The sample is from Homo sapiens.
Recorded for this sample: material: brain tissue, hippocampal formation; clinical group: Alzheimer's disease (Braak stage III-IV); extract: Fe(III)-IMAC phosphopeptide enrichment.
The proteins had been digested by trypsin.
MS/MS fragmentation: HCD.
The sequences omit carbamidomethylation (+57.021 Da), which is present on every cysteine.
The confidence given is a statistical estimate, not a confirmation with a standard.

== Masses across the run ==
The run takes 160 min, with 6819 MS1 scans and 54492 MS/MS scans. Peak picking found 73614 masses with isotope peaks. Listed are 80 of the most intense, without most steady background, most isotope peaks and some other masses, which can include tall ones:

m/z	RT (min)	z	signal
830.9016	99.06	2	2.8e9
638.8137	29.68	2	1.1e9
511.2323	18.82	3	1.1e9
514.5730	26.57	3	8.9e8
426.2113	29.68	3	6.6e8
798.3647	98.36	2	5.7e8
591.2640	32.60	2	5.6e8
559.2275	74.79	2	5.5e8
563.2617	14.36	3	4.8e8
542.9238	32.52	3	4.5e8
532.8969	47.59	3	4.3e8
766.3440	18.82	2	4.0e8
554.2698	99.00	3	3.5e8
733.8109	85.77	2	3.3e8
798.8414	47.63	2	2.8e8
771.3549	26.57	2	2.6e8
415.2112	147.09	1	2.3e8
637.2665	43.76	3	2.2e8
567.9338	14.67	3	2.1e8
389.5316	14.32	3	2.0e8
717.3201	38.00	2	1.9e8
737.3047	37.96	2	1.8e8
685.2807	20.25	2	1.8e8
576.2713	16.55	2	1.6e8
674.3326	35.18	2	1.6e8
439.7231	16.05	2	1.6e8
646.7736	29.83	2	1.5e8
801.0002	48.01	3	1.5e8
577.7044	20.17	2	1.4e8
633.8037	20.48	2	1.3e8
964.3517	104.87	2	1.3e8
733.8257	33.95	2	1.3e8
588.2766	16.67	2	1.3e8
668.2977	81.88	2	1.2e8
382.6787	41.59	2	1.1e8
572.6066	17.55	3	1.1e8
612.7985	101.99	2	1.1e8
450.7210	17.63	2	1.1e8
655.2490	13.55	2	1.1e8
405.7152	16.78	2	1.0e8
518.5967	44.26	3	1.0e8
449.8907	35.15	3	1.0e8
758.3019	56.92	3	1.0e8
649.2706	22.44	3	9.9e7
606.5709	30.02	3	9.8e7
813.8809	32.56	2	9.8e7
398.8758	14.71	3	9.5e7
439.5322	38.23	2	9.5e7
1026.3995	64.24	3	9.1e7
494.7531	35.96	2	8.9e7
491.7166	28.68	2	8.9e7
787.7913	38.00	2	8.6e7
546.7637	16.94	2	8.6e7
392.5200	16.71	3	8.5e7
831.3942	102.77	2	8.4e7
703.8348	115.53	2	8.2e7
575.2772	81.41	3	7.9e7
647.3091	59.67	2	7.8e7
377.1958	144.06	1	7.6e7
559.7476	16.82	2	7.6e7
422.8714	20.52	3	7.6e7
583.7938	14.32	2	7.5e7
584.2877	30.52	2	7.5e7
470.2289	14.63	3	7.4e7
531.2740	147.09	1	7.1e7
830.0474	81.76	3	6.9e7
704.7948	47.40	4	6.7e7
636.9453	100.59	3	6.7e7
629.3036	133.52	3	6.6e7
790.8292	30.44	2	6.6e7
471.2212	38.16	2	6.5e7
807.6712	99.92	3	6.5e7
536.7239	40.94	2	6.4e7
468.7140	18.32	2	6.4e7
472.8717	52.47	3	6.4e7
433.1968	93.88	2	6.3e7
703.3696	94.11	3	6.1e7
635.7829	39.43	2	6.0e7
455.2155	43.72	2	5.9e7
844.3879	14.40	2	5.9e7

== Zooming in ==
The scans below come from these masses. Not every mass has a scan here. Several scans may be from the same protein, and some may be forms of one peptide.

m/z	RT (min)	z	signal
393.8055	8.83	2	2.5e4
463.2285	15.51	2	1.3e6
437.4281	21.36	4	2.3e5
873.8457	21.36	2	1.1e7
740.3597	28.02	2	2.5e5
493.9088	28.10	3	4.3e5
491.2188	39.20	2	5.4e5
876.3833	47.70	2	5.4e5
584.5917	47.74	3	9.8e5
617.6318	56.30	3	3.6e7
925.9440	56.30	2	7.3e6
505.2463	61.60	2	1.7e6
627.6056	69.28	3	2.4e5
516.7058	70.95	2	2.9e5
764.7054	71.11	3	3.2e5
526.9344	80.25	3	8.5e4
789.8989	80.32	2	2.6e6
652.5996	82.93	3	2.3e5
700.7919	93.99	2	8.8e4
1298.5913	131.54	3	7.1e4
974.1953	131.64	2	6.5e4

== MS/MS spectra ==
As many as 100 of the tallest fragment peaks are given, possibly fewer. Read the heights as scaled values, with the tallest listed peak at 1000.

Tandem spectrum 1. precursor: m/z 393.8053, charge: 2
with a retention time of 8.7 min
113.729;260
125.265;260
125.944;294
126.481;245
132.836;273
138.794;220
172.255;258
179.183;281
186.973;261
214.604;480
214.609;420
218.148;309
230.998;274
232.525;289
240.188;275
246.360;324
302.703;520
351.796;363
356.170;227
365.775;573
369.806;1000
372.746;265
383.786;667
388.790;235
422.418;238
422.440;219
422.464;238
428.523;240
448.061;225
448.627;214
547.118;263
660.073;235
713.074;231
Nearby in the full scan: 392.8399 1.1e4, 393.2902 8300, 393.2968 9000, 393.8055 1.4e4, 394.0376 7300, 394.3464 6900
Rank 1: not identified

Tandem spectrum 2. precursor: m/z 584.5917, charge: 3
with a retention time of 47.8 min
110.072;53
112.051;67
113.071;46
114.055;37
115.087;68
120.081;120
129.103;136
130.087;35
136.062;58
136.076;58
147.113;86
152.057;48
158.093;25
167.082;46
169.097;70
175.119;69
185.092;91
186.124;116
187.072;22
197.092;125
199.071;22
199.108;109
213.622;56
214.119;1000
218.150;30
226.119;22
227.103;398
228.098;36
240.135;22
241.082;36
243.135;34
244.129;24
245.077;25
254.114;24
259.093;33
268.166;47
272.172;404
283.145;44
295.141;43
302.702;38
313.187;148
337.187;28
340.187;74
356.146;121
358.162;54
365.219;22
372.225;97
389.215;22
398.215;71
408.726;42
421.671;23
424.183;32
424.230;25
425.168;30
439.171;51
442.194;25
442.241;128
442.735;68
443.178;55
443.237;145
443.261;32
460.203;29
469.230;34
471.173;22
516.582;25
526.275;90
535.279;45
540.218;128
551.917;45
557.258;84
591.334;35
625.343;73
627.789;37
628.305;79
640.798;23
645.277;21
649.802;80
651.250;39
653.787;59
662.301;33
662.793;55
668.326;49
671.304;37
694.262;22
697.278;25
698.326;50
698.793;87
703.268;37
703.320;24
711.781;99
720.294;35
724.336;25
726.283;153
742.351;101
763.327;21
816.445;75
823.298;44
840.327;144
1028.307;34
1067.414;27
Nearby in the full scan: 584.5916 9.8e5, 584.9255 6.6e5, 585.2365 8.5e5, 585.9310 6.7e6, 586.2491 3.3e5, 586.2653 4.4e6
Rank 1: VNVPEESRN(deam)GETS(ph)PR
ID confidence: 90%
Assignments: 214.119 -> b2, 272.172 -> y2, 726.283 -> y6, 313.187 -> b3, 442.241 -> y4-H3PO4, 540.218 -> y4, 197.092 -> b2-NH3, 356.146 -> internal PEE, 186.124 -> a2, 711.781 -> y12-NH3^2, 628.305 -> y6-H3PO4, 175.119 -> y1, 443.178 -> internal PEES, 439.171 -> y3, 668.326 -> b6, 823.298 -> y7-H2O, 651.250 -> y5-H2O, 671.304 -> y12-H3PO4^2, 720.294 -> y12^2, 1067.414 -> y9-NH3, 158.093 -> y1-NH3

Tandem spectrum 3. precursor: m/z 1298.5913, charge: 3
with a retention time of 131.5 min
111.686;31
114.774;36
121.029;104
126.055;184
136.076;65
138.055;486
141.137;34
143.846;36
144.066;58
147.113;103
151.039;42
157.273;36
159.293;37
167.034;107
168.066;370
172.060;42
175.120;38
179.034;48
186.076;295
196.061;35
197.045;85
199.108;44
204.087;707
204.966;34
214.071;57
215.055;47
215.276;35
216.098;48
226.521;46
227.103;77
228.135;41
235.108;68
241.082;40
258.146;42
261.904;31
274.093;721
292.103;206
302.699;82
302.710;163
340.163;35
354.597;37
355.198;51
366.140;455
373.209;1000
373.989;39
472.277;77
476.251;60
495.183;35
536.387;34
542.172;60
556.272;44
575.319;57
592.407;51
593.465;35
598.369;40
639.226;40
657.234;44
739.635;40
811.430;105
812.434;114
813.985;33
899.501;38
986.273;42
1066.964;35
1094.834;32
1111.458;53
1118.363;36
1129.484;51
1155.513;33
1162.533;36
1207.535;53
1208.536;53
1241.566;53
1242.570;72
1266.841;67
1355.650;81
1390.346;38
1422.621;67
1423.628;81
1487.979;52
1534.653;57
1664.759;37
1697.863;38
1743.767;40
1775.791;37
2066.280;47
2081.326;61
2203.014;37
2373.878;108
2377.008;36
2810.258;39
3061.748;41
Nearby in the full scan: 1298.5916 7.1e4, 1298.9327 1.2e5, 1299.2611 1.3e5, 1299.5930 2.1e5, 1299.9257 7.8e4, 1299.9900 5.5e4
Rank 1: QQGLEDAEQELLSDDASSVSQIQSQTQS(ph)PQNVPEK
ID confidence: 55%
Assignments: 373.209 -> y3, 811.430 -> y7, 147.113 -> y1, 1423.628 -> y12 isotope, 472.277 -> y4, 1242.570 -> b11 isotope, 1422.621 -> y12, 1208.536 -> y10 isotope, 1207.535 -> y10, 1111.458 -> b10-NH3, 1241.566 -> b11, 355.198 -> y3-H2O, 556.272 -> b5, 258.146 -> y2-H2O

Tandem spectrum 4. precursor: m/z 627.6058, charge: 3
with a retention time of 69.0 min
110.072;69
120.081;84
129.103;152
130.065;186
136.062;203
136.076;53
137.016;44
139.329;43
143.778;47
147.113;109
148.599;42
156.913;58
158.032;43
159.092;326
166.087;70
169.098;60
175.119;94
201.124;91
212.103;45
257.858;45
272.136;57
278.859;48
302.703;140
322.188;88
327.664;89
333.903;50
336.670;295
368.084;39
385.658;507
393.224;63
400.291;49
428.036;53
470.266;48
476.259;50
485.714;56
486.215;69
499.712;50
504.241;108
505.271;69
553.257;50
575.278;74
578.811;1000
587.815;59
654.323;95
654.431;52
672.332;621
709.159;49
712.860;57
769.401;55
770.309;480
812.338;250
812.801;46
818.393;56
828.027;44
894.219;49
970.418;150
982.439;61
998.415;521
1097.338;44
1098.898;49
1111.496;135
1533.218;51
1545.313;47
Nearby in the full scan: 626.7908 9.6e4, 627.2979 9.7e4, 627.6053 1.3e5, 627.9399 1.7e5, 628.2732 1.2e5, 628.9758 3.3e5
Rank 1: LAHACGSDWIPAGS(ph)SGSK
ID confidence: 35%
Runners-up: LAHACGSDWIPAGSS(ph)GSK - 30%; LAHACGSDWIPAGSSGS(ph)K - 30%
Assignments for the first candidate: 672.332 -> y8-H3PO4, 998.415 -> b9, 385.658 -> y8^2, 770.309 -> y8, 159.092 -> immonium W, 336.670 -> y8-H3PO4^2, 812.338 -> b8, 129.103 -> y1-H2O, 970.418 -> a9, 1111.496 -> b10, 147.113 -> y1, 504.241 -> y6-H3PO4, 322.188 -> b3, 575.278 -> y7-H3PO4, 110.072 -> immonium H, 393.224 -> b4, 169.098 -> internal PA, 553.257 -> b5, 499.712 -> b9^2

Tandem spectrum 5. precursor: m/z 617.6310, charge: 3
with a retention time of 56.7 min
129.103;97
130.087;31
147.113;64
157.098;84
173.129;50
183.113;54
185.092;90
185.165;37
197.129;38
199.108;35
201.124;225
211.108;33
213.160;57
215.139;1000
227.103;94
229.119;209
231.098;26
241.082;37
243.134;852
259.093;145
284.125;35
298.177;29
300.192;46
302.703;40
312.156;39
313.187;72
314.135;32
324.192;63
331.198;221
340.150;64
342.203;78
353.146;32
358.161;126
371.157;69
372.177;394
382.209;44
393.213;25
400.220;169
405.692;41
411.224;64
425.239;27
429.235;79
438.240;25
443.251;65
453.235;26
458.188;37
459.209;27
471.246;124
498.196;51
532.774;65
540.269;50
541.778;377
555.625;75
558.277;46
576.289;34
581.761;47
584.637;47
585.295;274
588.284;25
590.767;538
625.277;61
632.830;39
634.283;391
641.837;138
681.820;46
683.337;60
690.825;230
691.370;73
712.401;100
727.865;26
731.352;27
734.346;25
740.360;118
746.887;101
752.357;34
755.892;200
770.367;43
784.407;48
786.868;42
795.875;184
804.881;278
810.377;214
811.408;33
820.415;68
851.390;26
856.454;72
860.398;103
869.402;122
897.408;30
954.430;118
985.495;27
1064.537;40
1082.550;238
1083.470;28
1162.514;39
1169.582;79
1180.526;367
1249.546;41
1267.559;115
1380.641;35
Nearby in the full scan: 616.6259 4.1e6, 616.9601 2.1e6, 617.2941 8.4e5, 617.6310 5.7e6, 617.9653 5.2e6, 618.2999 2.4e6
Rank 1: IEEVLSPEGSPSKS(ph)PSK
ID confidence: 98%
Assignments: 215.139 -> a2, 243.134 -> b2, 590.767 -> y11^2, 372.177 -> b3, 634.283 -> y12^2, 541.778 -> y11-H3PO4^2, 1180.526 -> y11, 804.881 -> y15^2, 585.295 -> y12-H3PO4^2, 1082.550 -> y11-H3PO4, 690.825 -> y13^2, 201.124 -> internal LS, 331.198 -> y3, 810.377 -> y7, 229.119 -> internal EV, 755.892 -> y15-H3PO4^2, 795.875 -> y15-H2O^2, 400.220 -> y4-H3PO4, 259.093 -> internal EE, 641.837 -> y13-H3PO4^2, 358.161 -> internal EEV, 471.246 -> b4, 869.402 -> y16^2, 954.430 -> y9, 740.360 -> y14^2, 1267.559 -> y12, 860.398 -> y16-H2O^2, 712.401 -> y7-H3PO4, 129.103 -> y1-H2O, 227.103 -> internal PE, 185.092 -> internal SP, 157.098 -> y3-H2O^2, 429.235 -> internal EVLS, 1169.582 -> y12-H3PO4, 342.203 -> internal EVL, 691.370 -> y14-H3PO4^2, 856.454 -> y9-H3PO4, 313.187 -> y3-H2O, 371.157 -> internal SPEG, 820.415 -> y16-H3PO4^2, 443.251 -> a4, 340.150 -> internal EEV-H2O, 147.113 -> y1, 324.192 -> internal EVL-H2O, 625.277 -> y12-H2O^2, 213.160 -> internal VL, 183.113 -> internal LS-H2O, 498.196 -> y4, 173.129 -> internal LS-CO, 581.761 -> y11-H2O^2, 681.820 -> y13-H2O^2, 300.192 -> internal VLS, 405.692 -> y7^2, 1249.546 -> y12-H2O, 1162.514 -> y11-H2O, 241.082 -> internal EE-H2O, 185.165 -> internal VL-CO, 199.108 -> internal PE-CO, 1380.641 -> y13, 284.125 -> internal PEG, 211.108 -> internal EV-H2O, 314.135 -> internal SPE, 130.087 -> y1-NH3, 897.408 -> y8, 298.177 -> internal LSP, 1083.470 -> y10, 731.352 -> y14-H2O^2, 985.495 -> y10-H3PO4, 453.235 -> b4-H2O, 231.098 -> internal EE-CO

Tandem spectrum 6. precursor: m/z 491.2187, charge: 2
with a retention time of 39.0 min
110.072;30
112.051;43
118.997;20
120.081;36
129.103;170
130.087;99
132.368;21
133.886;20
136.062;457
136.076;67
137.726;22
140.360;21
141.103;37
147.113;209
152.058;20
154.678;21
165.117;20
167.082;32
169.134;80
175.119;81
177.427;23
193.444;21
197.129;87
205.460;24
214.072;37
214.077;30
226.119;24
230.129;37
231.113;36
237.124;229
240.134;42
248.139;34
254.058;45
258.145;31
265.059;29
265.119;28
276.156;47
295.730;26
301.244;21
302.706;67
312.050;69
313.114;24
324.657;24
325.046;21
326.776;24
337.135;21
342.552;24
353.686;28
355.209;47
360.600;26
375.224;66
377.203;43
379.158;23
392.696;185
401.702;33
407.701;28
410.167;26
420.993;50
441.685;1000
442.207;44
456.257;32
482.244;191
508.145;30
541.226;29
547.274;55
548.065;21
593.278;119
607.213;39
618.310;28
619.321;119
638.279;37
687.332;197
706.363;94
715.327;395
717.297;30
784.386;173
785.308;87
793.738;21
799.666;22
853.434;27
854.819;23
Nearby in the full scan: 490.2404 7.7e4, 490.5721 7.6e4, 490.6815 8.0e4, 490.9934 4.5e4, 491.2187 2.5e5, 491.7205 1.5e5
Rank 1: VPS(ph)AGDVEK
ID confidence: 99%
Assignments: 441.685 -> y8^2, 147.113 -> y1, 687.332 -> y7-H3PO4, 392.696 -> y8-H3PO4^2, 784.386 -> y8-H3PO4, 129.103 -> y1-H2O, 130.087 -> y1-NH3, 785.308 -> y7, 197.129 -> b2, 169.134 -> a2, 375.224 -> y3, 547.274 -> y5, 276.156 -> y2, 607.213 -> b6, 258.145 -> y2-H2O, 508.145 -> internal PS(ph)AGD, 618.310 -> y6
Probably mixed in: QFLSETEK/2 at m/z 491.25, with 377.203 -> y3, 593.278 -> y5, 706.363 -> y6, 853.434 -> y7

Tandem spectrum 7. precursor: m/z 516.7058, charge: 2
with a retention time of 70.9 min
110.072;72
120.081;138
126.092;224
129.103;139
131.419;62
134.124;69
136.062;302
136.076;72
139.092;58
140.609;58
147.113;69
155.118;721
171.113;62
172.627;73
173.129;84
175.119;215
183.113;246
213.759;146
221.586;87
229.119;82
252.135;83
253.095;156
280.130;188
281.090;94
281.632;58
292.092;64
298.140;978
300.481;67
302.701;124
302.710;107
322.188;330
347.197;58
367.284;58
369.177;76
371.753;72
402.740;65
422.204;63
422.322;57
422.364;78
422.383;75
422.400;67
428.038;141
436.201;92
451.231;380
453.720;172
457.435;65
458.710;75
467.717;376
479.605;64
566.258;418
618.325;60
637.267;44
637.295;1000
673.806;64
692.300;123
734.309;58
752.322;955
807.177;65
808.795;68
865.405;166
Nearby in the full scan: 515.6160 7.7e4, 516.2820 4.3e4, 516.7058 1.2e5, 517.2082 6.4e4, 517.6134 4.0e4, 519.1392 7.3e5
Rank 1: S(ph)LDADEFR
ID confidence: 99%
Assignments: 637.295 -> y5, 298.140 -> b3-H3PO4, 752.322 -> y6, 566.258 -> y4, 451.231 -> y3, 467.717 -> precursor-H3PO4^2, 322.188 -> y2, 183.113 -> b2-H3PO4, 175.119 -> y1, 865.405 -> y7, 253.095 -> a2, 120.081 -> immonium F, 281.090 -> b2, 229.119 -> internal LD, 369.177 -> b4-H3PO4, 734.309 -> y6-H2O

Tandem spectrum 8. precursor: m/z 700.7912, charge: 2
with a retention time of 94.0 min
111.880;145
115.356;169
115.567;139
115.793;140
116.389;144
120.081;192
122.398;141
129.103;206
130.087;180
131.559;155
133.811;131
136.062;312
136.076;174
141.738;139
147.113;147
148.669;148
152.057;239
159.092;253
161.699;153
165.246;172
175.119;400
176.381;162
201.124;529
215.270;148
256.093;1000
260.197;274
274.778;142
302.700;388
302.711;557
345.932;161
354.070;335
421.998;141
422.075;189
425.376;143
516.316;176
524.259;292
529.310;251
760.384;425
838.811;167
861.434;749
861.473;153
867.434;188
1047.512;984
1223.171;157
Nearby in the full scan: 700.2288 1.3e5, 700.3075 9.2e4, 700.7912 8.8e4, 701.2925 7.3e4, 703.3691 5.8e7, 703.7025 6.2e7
Rank 1: S(ph)GEWTEDEVLR
ID confidence: 99%
Assignments: 256.093 -> b3-H3PO4, 1047.512 -> y8, 861.434 -> y7, 760.384 -> y6, 175.119 -> y1, 354.070 -> b3, 524.259 -> y8^2, 159.092 -> immonium W, 516.316 -> y4

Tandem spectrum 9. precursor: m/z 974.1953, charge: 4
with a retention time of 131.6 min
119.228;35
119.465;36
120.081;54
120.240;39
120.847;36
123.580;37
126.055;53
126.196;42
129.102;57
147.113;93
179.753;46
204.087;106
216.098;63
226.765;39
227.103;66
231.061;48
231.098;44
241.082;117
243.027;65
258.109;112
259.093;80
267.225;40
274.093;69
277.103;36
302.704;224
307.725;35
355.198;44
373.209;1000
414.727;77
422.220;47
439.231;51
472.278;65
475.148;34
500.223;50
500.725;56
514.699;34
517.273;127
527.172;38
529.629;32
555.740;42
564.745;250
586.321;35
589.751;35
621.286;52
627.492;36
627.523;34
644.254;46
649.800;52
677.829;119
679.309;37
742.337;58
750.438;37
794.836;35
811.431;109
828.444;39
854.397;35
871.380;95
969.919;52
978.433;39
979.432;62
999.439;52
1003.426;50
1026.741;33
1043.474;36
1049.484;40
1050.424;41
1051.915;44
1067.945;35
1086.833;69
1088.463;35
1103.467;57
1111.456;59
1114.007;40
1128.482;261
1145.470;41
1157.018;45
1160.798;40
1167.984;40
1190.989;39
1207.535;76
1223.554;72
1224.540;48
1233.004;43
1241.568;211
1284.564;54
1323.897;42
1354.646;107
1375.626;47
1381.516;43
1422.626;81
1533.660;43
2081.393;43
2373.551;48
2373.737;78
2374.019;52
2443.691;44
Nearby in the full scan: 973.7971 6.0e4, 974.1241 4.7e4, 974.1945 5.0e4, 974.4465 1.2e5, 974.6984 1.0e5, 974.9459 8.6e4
Rank 1: QQGLEDAEQELLSDDASSVSQIQSQTQS(ph)PQNVPEK
ID confidence: 90%
Assignments: 373.209 -> y3, 1128.482 -> b10, 1241.568 -> b11, 811.431 -> y7, 1354.646 -> b12, 871.380 -> b8, 147.113 -> y1, 1422.626 -> y12, 1207.535 -> y10, 1223.554 -> b11-H2O, 472.278 -> y4, 1111.456 -> b10-NH3, 742.337 -> b7, 129.102 -> y1-H2O, 999.439 -> b9, 439.231 -> internal PQNV, 1224.540 -> b11-NH3, 355.198 -> y3-H2O, 1533.660 -> y13-NH3, 978.433 -> y8, 586.321 -> y5

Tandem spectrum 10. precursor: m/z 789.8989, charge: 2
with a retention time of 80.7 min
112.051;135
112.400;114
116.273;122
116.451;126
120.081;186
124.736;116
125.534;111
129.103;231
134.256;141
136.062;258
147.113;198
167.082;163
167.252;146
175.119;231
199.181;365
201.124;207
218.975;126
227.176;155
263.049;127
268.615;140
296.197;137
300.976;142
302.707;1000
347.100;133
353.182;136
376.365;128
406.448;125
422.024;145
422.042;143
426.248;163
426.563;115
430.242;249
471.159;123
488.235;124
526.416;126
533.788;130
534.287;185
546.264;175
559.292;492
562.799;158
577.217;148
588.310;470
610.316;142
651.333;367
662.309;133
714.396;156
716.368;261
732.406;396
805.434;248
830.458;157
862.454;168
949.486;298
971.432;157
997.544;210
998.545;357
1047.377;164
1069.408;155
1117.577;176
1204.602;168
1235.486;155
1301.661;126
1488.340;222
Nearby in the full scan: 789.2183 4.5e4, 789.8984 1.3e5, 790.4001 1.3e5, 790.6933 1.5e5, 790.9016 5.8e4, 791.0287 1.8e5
Rank 1: LLSTS(ph)PALQGTPASR
ID confidence: 90%
Runners-up: LLS(ph)TSPALQGTPASR - 10%
Assignments for the first candidate: 588.310 -> y6, 199.181 -> a2, 716.368 -> y7, 430.242 -> y4, 175.119 -> y1, 997.544 -> y10, 227.176 -> b2, 296.197 -> b3-H2O, 533.788 -> y11-H3PO4^2

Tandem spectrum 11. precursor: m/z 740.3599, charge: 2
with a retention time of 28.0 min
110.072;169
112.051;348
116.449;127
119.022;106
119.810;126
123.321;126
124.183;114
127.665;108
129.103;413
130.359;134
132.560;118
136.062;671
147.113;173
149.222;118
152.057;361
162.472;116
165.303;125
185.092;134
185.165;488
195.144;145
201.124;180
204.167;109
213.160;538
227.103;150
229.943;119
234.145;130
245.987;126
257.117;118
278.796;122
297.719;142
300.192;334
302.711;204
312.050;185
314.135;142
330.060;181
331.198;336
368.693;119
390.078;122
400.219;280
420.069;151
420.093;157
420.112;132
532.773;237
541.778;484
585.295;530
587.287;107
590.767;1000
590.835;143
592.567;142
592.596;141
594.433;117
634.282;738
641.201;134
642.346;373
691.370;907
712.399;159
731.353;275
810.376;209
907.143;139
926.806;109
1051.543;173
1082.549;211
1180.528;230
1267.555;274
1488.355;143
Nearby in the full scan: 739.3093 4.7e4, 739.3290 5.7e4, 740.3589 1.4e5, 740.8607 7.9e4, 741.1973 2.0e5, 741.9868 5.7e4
Against scan 5, this peptide measures about 371.17 Da lighter. Recurring here: scan 5's y1, y3, y7, y11, y11^2, y12 and y12^2.
Rank 1: VLSPEGSPSKS(ph)PSK
ID confidence: 85%
Assignments: 590.767 -> y11^2, 691.370 -> precursor-H3PO4^2, 634.282 -> y12^2, 213.160 -> b2, 585.295 -> y12-H3PO4^2, 185.165 -> a2, 541.778 -> y11-H3PO4^2, 129.103 -> y1-H2O, 331.198 -> y3, 300.192 -> b3, 400.219 -> y4-H3PO4, 731.353 -> precursor-H2O^2, 1267.555 -> y12, 1180.528 -> y11, 1082.549 -> y11-H3PO4, 810.376 -> y7, 201.124 -> internal LS, 1051.543 -> b11-H3PO4, 147.113 -> y1, 712.399 -> y7-H3PO4, 227.103 -> internal PE, 314.135 -> internal SPE, 185.092 -> internal SP, 234.145 -> y2

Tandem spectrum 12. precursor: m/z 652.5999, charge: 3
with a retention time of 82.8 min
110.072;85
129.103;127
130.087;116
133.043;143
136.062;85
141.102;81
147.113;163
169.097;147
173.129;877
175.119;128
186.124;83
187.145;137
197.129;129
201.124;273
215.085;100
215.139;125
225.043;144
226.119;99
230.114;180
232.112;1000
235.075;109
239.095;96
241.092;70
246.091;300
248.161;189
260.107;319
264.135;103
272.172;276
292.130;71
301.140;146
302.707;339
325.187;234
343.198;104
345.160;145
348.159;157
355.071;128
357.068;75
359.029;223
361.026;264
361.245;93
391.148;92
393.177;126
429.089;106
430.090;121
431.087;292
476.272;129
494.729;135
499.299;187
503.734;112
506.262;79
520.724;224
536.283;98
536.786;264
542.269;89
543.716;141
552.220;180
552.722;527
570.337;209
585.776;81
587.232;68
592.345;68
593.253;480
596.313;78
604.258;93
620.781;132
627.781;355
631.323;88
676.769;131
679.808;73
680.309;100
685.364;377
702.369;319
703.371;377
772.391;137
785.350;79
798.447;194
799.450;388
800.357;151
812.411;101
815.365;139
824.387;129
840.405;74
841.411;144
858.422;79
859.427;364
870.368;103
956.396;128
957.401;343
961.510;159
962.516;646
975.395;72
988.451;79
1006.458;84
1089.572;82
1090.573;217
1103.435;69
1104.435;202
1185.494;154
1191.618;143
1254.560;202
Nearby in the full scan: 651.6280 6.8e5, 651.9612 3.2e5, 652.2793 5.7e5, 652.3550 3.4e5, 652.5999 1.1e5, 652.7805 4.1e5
Rank 1: CVMNVPS(ph)LCGTDHTER
ID confidence: 90%
Assignments: 232.112 -> a2, 627.781 -> y11-H3PO4^2, 260.107 -> b2, 1254.560 -> y11-H3PO4, 133.043 -> a1, 815.365 -> y7, 676.769 -> y11^2, 175.119 -> y1, 604.258 -> b5, 391.148 -> b3, 542.269 -> y4, 110.072 -> immonium H, 975.395 -> y8, 587.232 -> b5-NH3
Probably mixed in: ITQYLDAGGIPR/2 at m/z 652.36, with 215.139 -> b2, 272.172 -> y2, 343.198 -> b3, 499.299 -> y5, 506.262 -> b4, 570.337 -> y6, 685.364 -> y7, 798.447 -> y8, 961.510 -> y9, 1089.572 -> y10

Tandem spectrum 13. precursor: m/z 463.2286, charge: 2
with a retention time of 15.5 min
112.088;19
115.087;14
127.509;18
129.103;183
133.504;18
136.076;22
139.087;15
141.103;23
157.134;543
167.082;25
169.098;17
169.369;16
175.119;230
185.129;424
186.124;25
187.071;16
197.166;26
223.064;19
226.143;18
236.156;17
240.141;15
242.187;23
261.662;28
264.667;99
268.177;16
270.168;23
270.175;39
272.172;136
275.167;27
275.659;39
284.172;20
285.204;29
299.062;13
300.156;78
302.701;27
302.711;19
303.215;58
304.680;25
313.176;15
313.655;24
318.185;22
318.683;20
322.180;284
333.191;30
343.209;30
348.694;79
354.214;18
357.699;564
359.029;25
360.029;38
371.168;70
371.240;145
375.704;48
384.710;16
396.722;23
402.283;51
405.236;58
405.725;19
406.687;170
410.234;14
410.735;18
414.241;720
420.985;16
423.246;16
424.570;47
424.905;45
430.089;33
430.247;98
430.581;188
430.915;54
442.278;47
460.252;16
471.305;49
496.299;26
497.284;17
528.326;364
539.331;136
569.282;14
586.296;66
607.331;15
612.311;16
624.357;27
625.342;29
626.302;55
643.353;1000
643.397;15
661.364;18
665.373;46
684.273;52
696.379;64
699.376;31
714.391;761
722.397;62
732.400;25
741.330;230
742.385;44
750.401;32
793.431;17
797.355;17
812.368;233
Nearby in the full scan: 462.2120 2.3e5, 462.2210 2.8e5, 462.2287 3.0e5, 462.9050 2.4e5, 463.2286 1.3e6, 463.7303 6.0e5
Rank 1: IADGS(ph)VKR
ID confidence: 99%
Assignments: 643.353 -> y6-H3PO4, 714.391 -> y7-H3PO4, 414.241 -> precursor-H3PO4^2, 357.699 -> y7-H3PO4^2, 157.134 -> a2, 185.129 -> b2, 528.326 -> y5-H3PO4, 322.180 -> y6-H3PO4^2, 812.368 -> y7, 175.119 -> y1, 741.330 -> y6, 406.687 -> y7^2, 264.667 -> y5-H3PO4^2, 300.156 -> b3, 371.168 -> y6^2, 303.215 -> y2, 626.302 -> y5, 402.283 -> y3, 471.305 -> y4-H3PO4, 285.204 -> y2-H2O, 313.655 -> y5^2, 112.088 -> immonium R-NH3, 236.156 -> y4-H3PO4^2, 187.071 -> internal AD, 569.282 -> y4

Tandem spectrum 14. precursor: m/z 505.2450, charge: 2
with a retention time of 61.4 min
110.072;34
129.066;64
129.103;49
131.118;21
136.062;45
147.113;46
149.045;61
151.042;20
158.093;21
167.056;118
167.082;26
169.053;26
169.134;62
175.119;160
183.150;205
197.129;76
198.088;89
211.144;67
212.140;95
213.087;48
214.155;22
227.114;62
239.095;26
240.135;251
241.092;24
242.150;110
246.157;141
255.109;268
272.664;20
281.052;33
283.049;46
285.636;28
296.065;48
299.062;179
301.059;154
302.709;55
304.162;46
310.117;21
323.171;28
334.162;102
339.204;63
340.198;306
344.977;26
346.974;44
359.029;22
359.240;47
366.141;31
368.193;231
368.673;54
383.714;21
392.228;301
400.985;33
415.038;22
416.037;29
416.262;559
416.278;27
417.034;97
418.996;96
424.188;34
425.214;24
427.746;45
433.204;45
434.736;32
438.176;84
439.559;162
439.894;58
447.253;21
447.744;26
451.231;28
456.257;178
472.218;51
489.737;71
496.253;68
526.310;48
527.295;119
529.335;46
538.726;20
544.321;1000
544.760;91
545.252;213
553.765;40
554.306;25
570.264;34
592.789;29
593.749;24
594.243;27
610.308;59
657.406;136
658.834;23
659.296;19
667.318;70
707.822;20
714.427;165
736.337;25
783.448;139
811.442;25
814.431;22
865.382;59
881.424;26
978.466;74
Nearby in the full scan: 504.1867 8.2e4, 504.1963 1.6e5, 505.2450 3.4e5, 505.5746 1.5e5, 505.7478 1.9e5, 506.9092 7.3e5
Rank 1: GAS(ph)GIQGLAR
ID confidence: 99%
Assignments: 544.321 -> y5, 416.262 -> y4, 392.228 -> y8-H3PO4^2, 255.109 -> b4-H3PO4, 368.193 -> b5-H3PO4, 456.257 -> precursor-H3PO4^2, 714.427 -> y7, 175.119 -> y1, 246.157 -> y2, 783.448 -> y8-H3PO4, 657.406 -> y6, 527.295 -> y5-NH3, 242.150 -> internal IQ, 198.088 -> b3-H3PO4, 496.253 -> b6-H3PO4, 129.066 -> b2, 296.065 -> b3, 359.240 -> y3, 427.746 -> y9-H3PO4^2, 881.424 -> y8, 214.155 -> internal IQ-CO, 158.093 -> y1-NH3, 272.664 -> y5^2

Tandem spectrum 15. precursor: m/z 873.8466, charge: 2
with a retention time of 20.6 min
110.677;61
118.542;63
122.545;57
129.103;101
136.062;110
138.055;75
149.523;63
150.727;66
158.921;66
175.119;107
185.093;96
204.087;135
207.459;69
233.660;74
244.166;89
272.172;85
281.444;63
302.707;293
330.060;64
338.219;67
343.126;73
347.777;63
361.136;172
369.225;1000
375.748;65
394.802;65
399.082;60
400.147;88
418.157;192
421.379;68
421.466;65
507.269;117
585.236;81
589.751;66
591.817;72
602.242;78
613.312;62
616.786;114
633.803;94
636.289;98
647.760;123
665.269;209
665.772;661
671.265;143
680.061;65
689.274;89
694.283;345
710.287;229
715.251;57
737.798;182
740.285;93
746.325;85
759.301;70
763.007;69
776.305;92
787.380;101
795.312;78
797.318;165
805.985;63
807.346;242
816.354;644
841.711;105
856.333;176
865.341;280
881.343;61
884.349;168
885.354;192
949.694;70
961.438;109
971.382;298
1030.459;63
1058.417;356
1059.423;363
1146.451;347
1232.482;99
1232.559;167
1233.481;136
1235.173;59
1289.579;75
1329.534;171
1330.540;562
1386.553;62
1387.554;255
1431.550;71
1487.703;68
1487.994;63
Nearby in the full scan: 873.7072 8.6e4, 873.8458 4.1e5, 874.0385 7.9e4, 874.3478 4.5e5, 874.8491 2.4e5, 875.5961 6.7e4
Rank 1: ASDSGPSSSSSSSSS(ph)PPR
ID confidence: 85%
Runners-up: ASDSGPSSSSSSSS(ph)SPPR - 5%; ASDSGPSSSSSSS(ph)SSPPR - 5%
Assignments for the first candidate: 369.225 -> y3, 1059.423 -> y10 isotope, 1058.417 -> y10, 971.382 -> y9, 710.287 -> y6, 665.269 -> y13^2, 418.157 -> b5, 361.136 -> b4, 1329.534 -> y13, 884.349 -> y8, 797.318 -> y7, 671.265 -> b8-H2O, 1233.481 -> y12 isotope, 175.119 -> y1, 1232.482 -> y12, 776.305 -> b9, 689.274 -> b8, 400.147 -> b5-H2O, 272.172 -> y2, 602.242 -> b7, 343.126 -> b4-H2O, 1386.553 -> y14

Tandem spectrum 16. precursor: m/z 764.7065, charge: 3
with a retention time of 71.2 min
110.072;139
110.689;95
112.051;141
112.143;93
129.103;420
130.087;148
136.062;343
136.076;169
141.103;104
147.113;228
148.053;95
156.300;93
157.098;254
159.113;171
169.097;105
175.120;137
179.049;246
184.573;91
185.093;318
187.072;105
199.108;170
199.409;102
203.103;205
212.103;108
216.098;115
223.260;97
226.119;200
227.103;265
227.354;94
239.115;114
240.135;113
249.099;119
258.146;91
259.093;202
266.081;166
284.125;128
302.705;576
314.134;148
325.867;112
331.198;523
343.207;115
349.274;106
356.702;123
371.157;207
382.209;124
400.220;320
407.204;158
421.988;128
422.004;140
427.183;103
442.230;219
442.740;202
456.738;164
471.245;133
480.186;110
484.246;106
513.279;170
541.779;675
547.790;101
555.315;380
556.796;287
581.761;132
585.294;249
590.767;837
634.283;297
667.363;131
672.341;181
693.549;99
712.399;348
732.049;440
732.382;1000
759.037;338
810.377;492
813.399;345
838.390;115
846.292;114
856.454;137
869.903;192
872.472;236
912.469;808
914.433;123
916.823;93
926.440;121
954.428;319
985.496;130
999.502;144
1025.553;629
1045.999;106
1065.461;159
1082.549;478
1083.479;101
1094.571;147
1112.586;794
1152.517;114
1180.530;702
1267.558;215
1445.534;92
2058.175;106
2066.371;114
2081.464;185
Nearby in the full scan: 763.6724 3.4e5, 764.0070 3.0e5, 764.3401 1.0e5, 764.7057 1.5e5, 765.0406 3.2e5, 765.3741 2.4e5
Relative to scan 5, this peptide measures about 441.23 Da heavier. Shared peaks include scan 5's y3, y7, y9, y10, y11, y11^2, y12 and y12^2. Shifted by that mass: scan 5's b3 to 813.399 (b7 here), b4 to 912.469 (b8 here).
Rank 1: SPEKIEEVLSPEGSPSKS(ph)PSK
ID confidence: 98%
Assignments: 732.382 -> precursor-H3PO4^3 isotope, 590.767 -> y11^2, 912.469 -> b8, 1112.586 -> b10, 1180.530 -> y11, 541.779 -> y11-H3PO4^2, 1025.553 -> b9, 331.198 -> y3, 810.377 -> y7, 1082.549 -> y11-H3PO4, 732.049 -> precursor-H3PO4^3, 129.103 -> y1-H2O, 555.315 -> b5, 712.399 -> y7-H3PO4, 813.399 -> b7, 759.037 -> precursor-NH3^3, 400.220 -> y4-H3PO4, 954.428 -> y9, 185.093 -> b2, 634.283 -> y12^2, 556.796 -> b10^2, 227.103 -> internal PE, 157.098 -> a2, 585.294 -> y12-H3PO4^2, 147.113 -> y1, 442.230 -> b4, 1267.558 -> y12, 371.157 -> internal SPEG, 259.093 -> internal EE, 513.279 -> b9^2, 199.108 -> internal PE-CO, 456.738 -> b8^2, 1065.461 -> y10-H2O, 407.204 -> b7^2, 130.087 -> y1-NH3, 314.134 -> b3, 1094.571 -> b10-H2O, 856.454 -> y9-H3PO4, 471.245 -> internal IEEV, 581.761 -> y11-H2O^2, 985.496 -> y10-H3PO4, 284.125 -> internal PEG, 356.702 -> y7-H3PO4^2, 240.135 -> internal EK-H2O, 480.186 -> y4-H2O, 1045.999 -> y19-NH3^2, 187.072 -> internal EG, 1083.479 -> y10, 547.790 -> b10-H2O^2, 258.146 -> internal EK

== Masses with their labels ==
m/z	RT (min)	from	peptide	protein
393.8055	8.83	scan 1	unlabelled	-
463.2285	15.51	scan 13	IADGS(ph)VKR	AKR1C1 (or a close relative)
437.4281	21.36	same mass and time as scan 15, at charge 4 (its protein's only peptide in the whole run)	ASDSGPSSSSSSSSS(ph)PPR (site uncertain)	DBN1 (rests on one peptide)
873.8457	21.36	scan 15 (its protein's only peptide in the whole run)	ASDSGPSSSSSSSSS(ph)PPR (site uncertain)	DBN1 (rests on one peptide)
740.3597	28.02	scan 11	VLSPEGSPSKS(ph)PSK	ADD3
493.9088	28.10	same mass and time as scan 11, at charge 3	VLSPEGSPSKS(ph)PSK	ADD3
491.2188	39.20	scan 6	VPS(ph)AGDVEK	TOMM34
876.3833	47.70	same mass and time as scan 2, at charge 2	VNVPEESRN(deam)GETS(ph)PR	ADD3
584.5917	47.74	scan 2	VNVPEESRN(deam)GETS(ph)PR	ADD3
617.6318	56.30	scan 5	IEEVLSPEGSPSKS(ph)PSK	ADD3
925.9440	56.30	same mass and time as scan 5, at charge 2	IEEVLSPEGSPSKS(ph)PSK	ADD3
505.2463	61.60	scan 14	GAS(ph)GIQGLAR	CAPS
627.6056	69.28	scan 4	LAHACGSDWIPAGS(ph)SGSK (site uncertain)	NCDN
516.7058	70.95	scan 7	S(ph)LDADEFR	CAPS
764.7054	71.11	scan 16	SPEKIEEVLSPEGSPSKS(ph)PSK	ADD3
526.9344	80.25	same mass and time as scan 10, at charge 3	LLSTS(ph)PALQGTPASR (site uncertain)	NCDN
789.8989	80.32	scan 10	LLSTS(ph)PALQGTPASR (site uncertain)	NCDN
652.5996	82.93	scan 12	CVMNVPS(ph)LCGTDHTER	PRKCB
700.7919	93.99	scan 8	S(ph)GEWTEDEVLR	CAPS
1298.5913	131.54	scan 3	QQGLEDAEQELLSDDASSVSQIQSQTQS(ph)PQNVPEK (uncertain)	ADD3, if the peptide is right
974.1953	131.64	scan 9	QQGLEDAEQELLSDDASSVSQIQSQTQS(ph)PQNVPEK	ADD3

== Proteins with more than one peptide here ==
- Scans 2, 5, 9, 11 and 16: 5 peptides of Gamma-adducin (ADD3, Q9UEY8). These scans cover residues 449-463, 573-607 and 664-684 of its 706 residues. Scan 3 may belong here too.
- Scans 4 and 10: 2 peptides of Neurochondrin (NCDN, Q9UBB6). These scans cover residues 288-305 and 579-593 of its 729 residues.
- Scans 7, 8 and 14: 3 peptides of Calcyphosin (CAPS, Q13938). These scans cover residues 105-114, 126-133 and 218-228 of its 275 residues.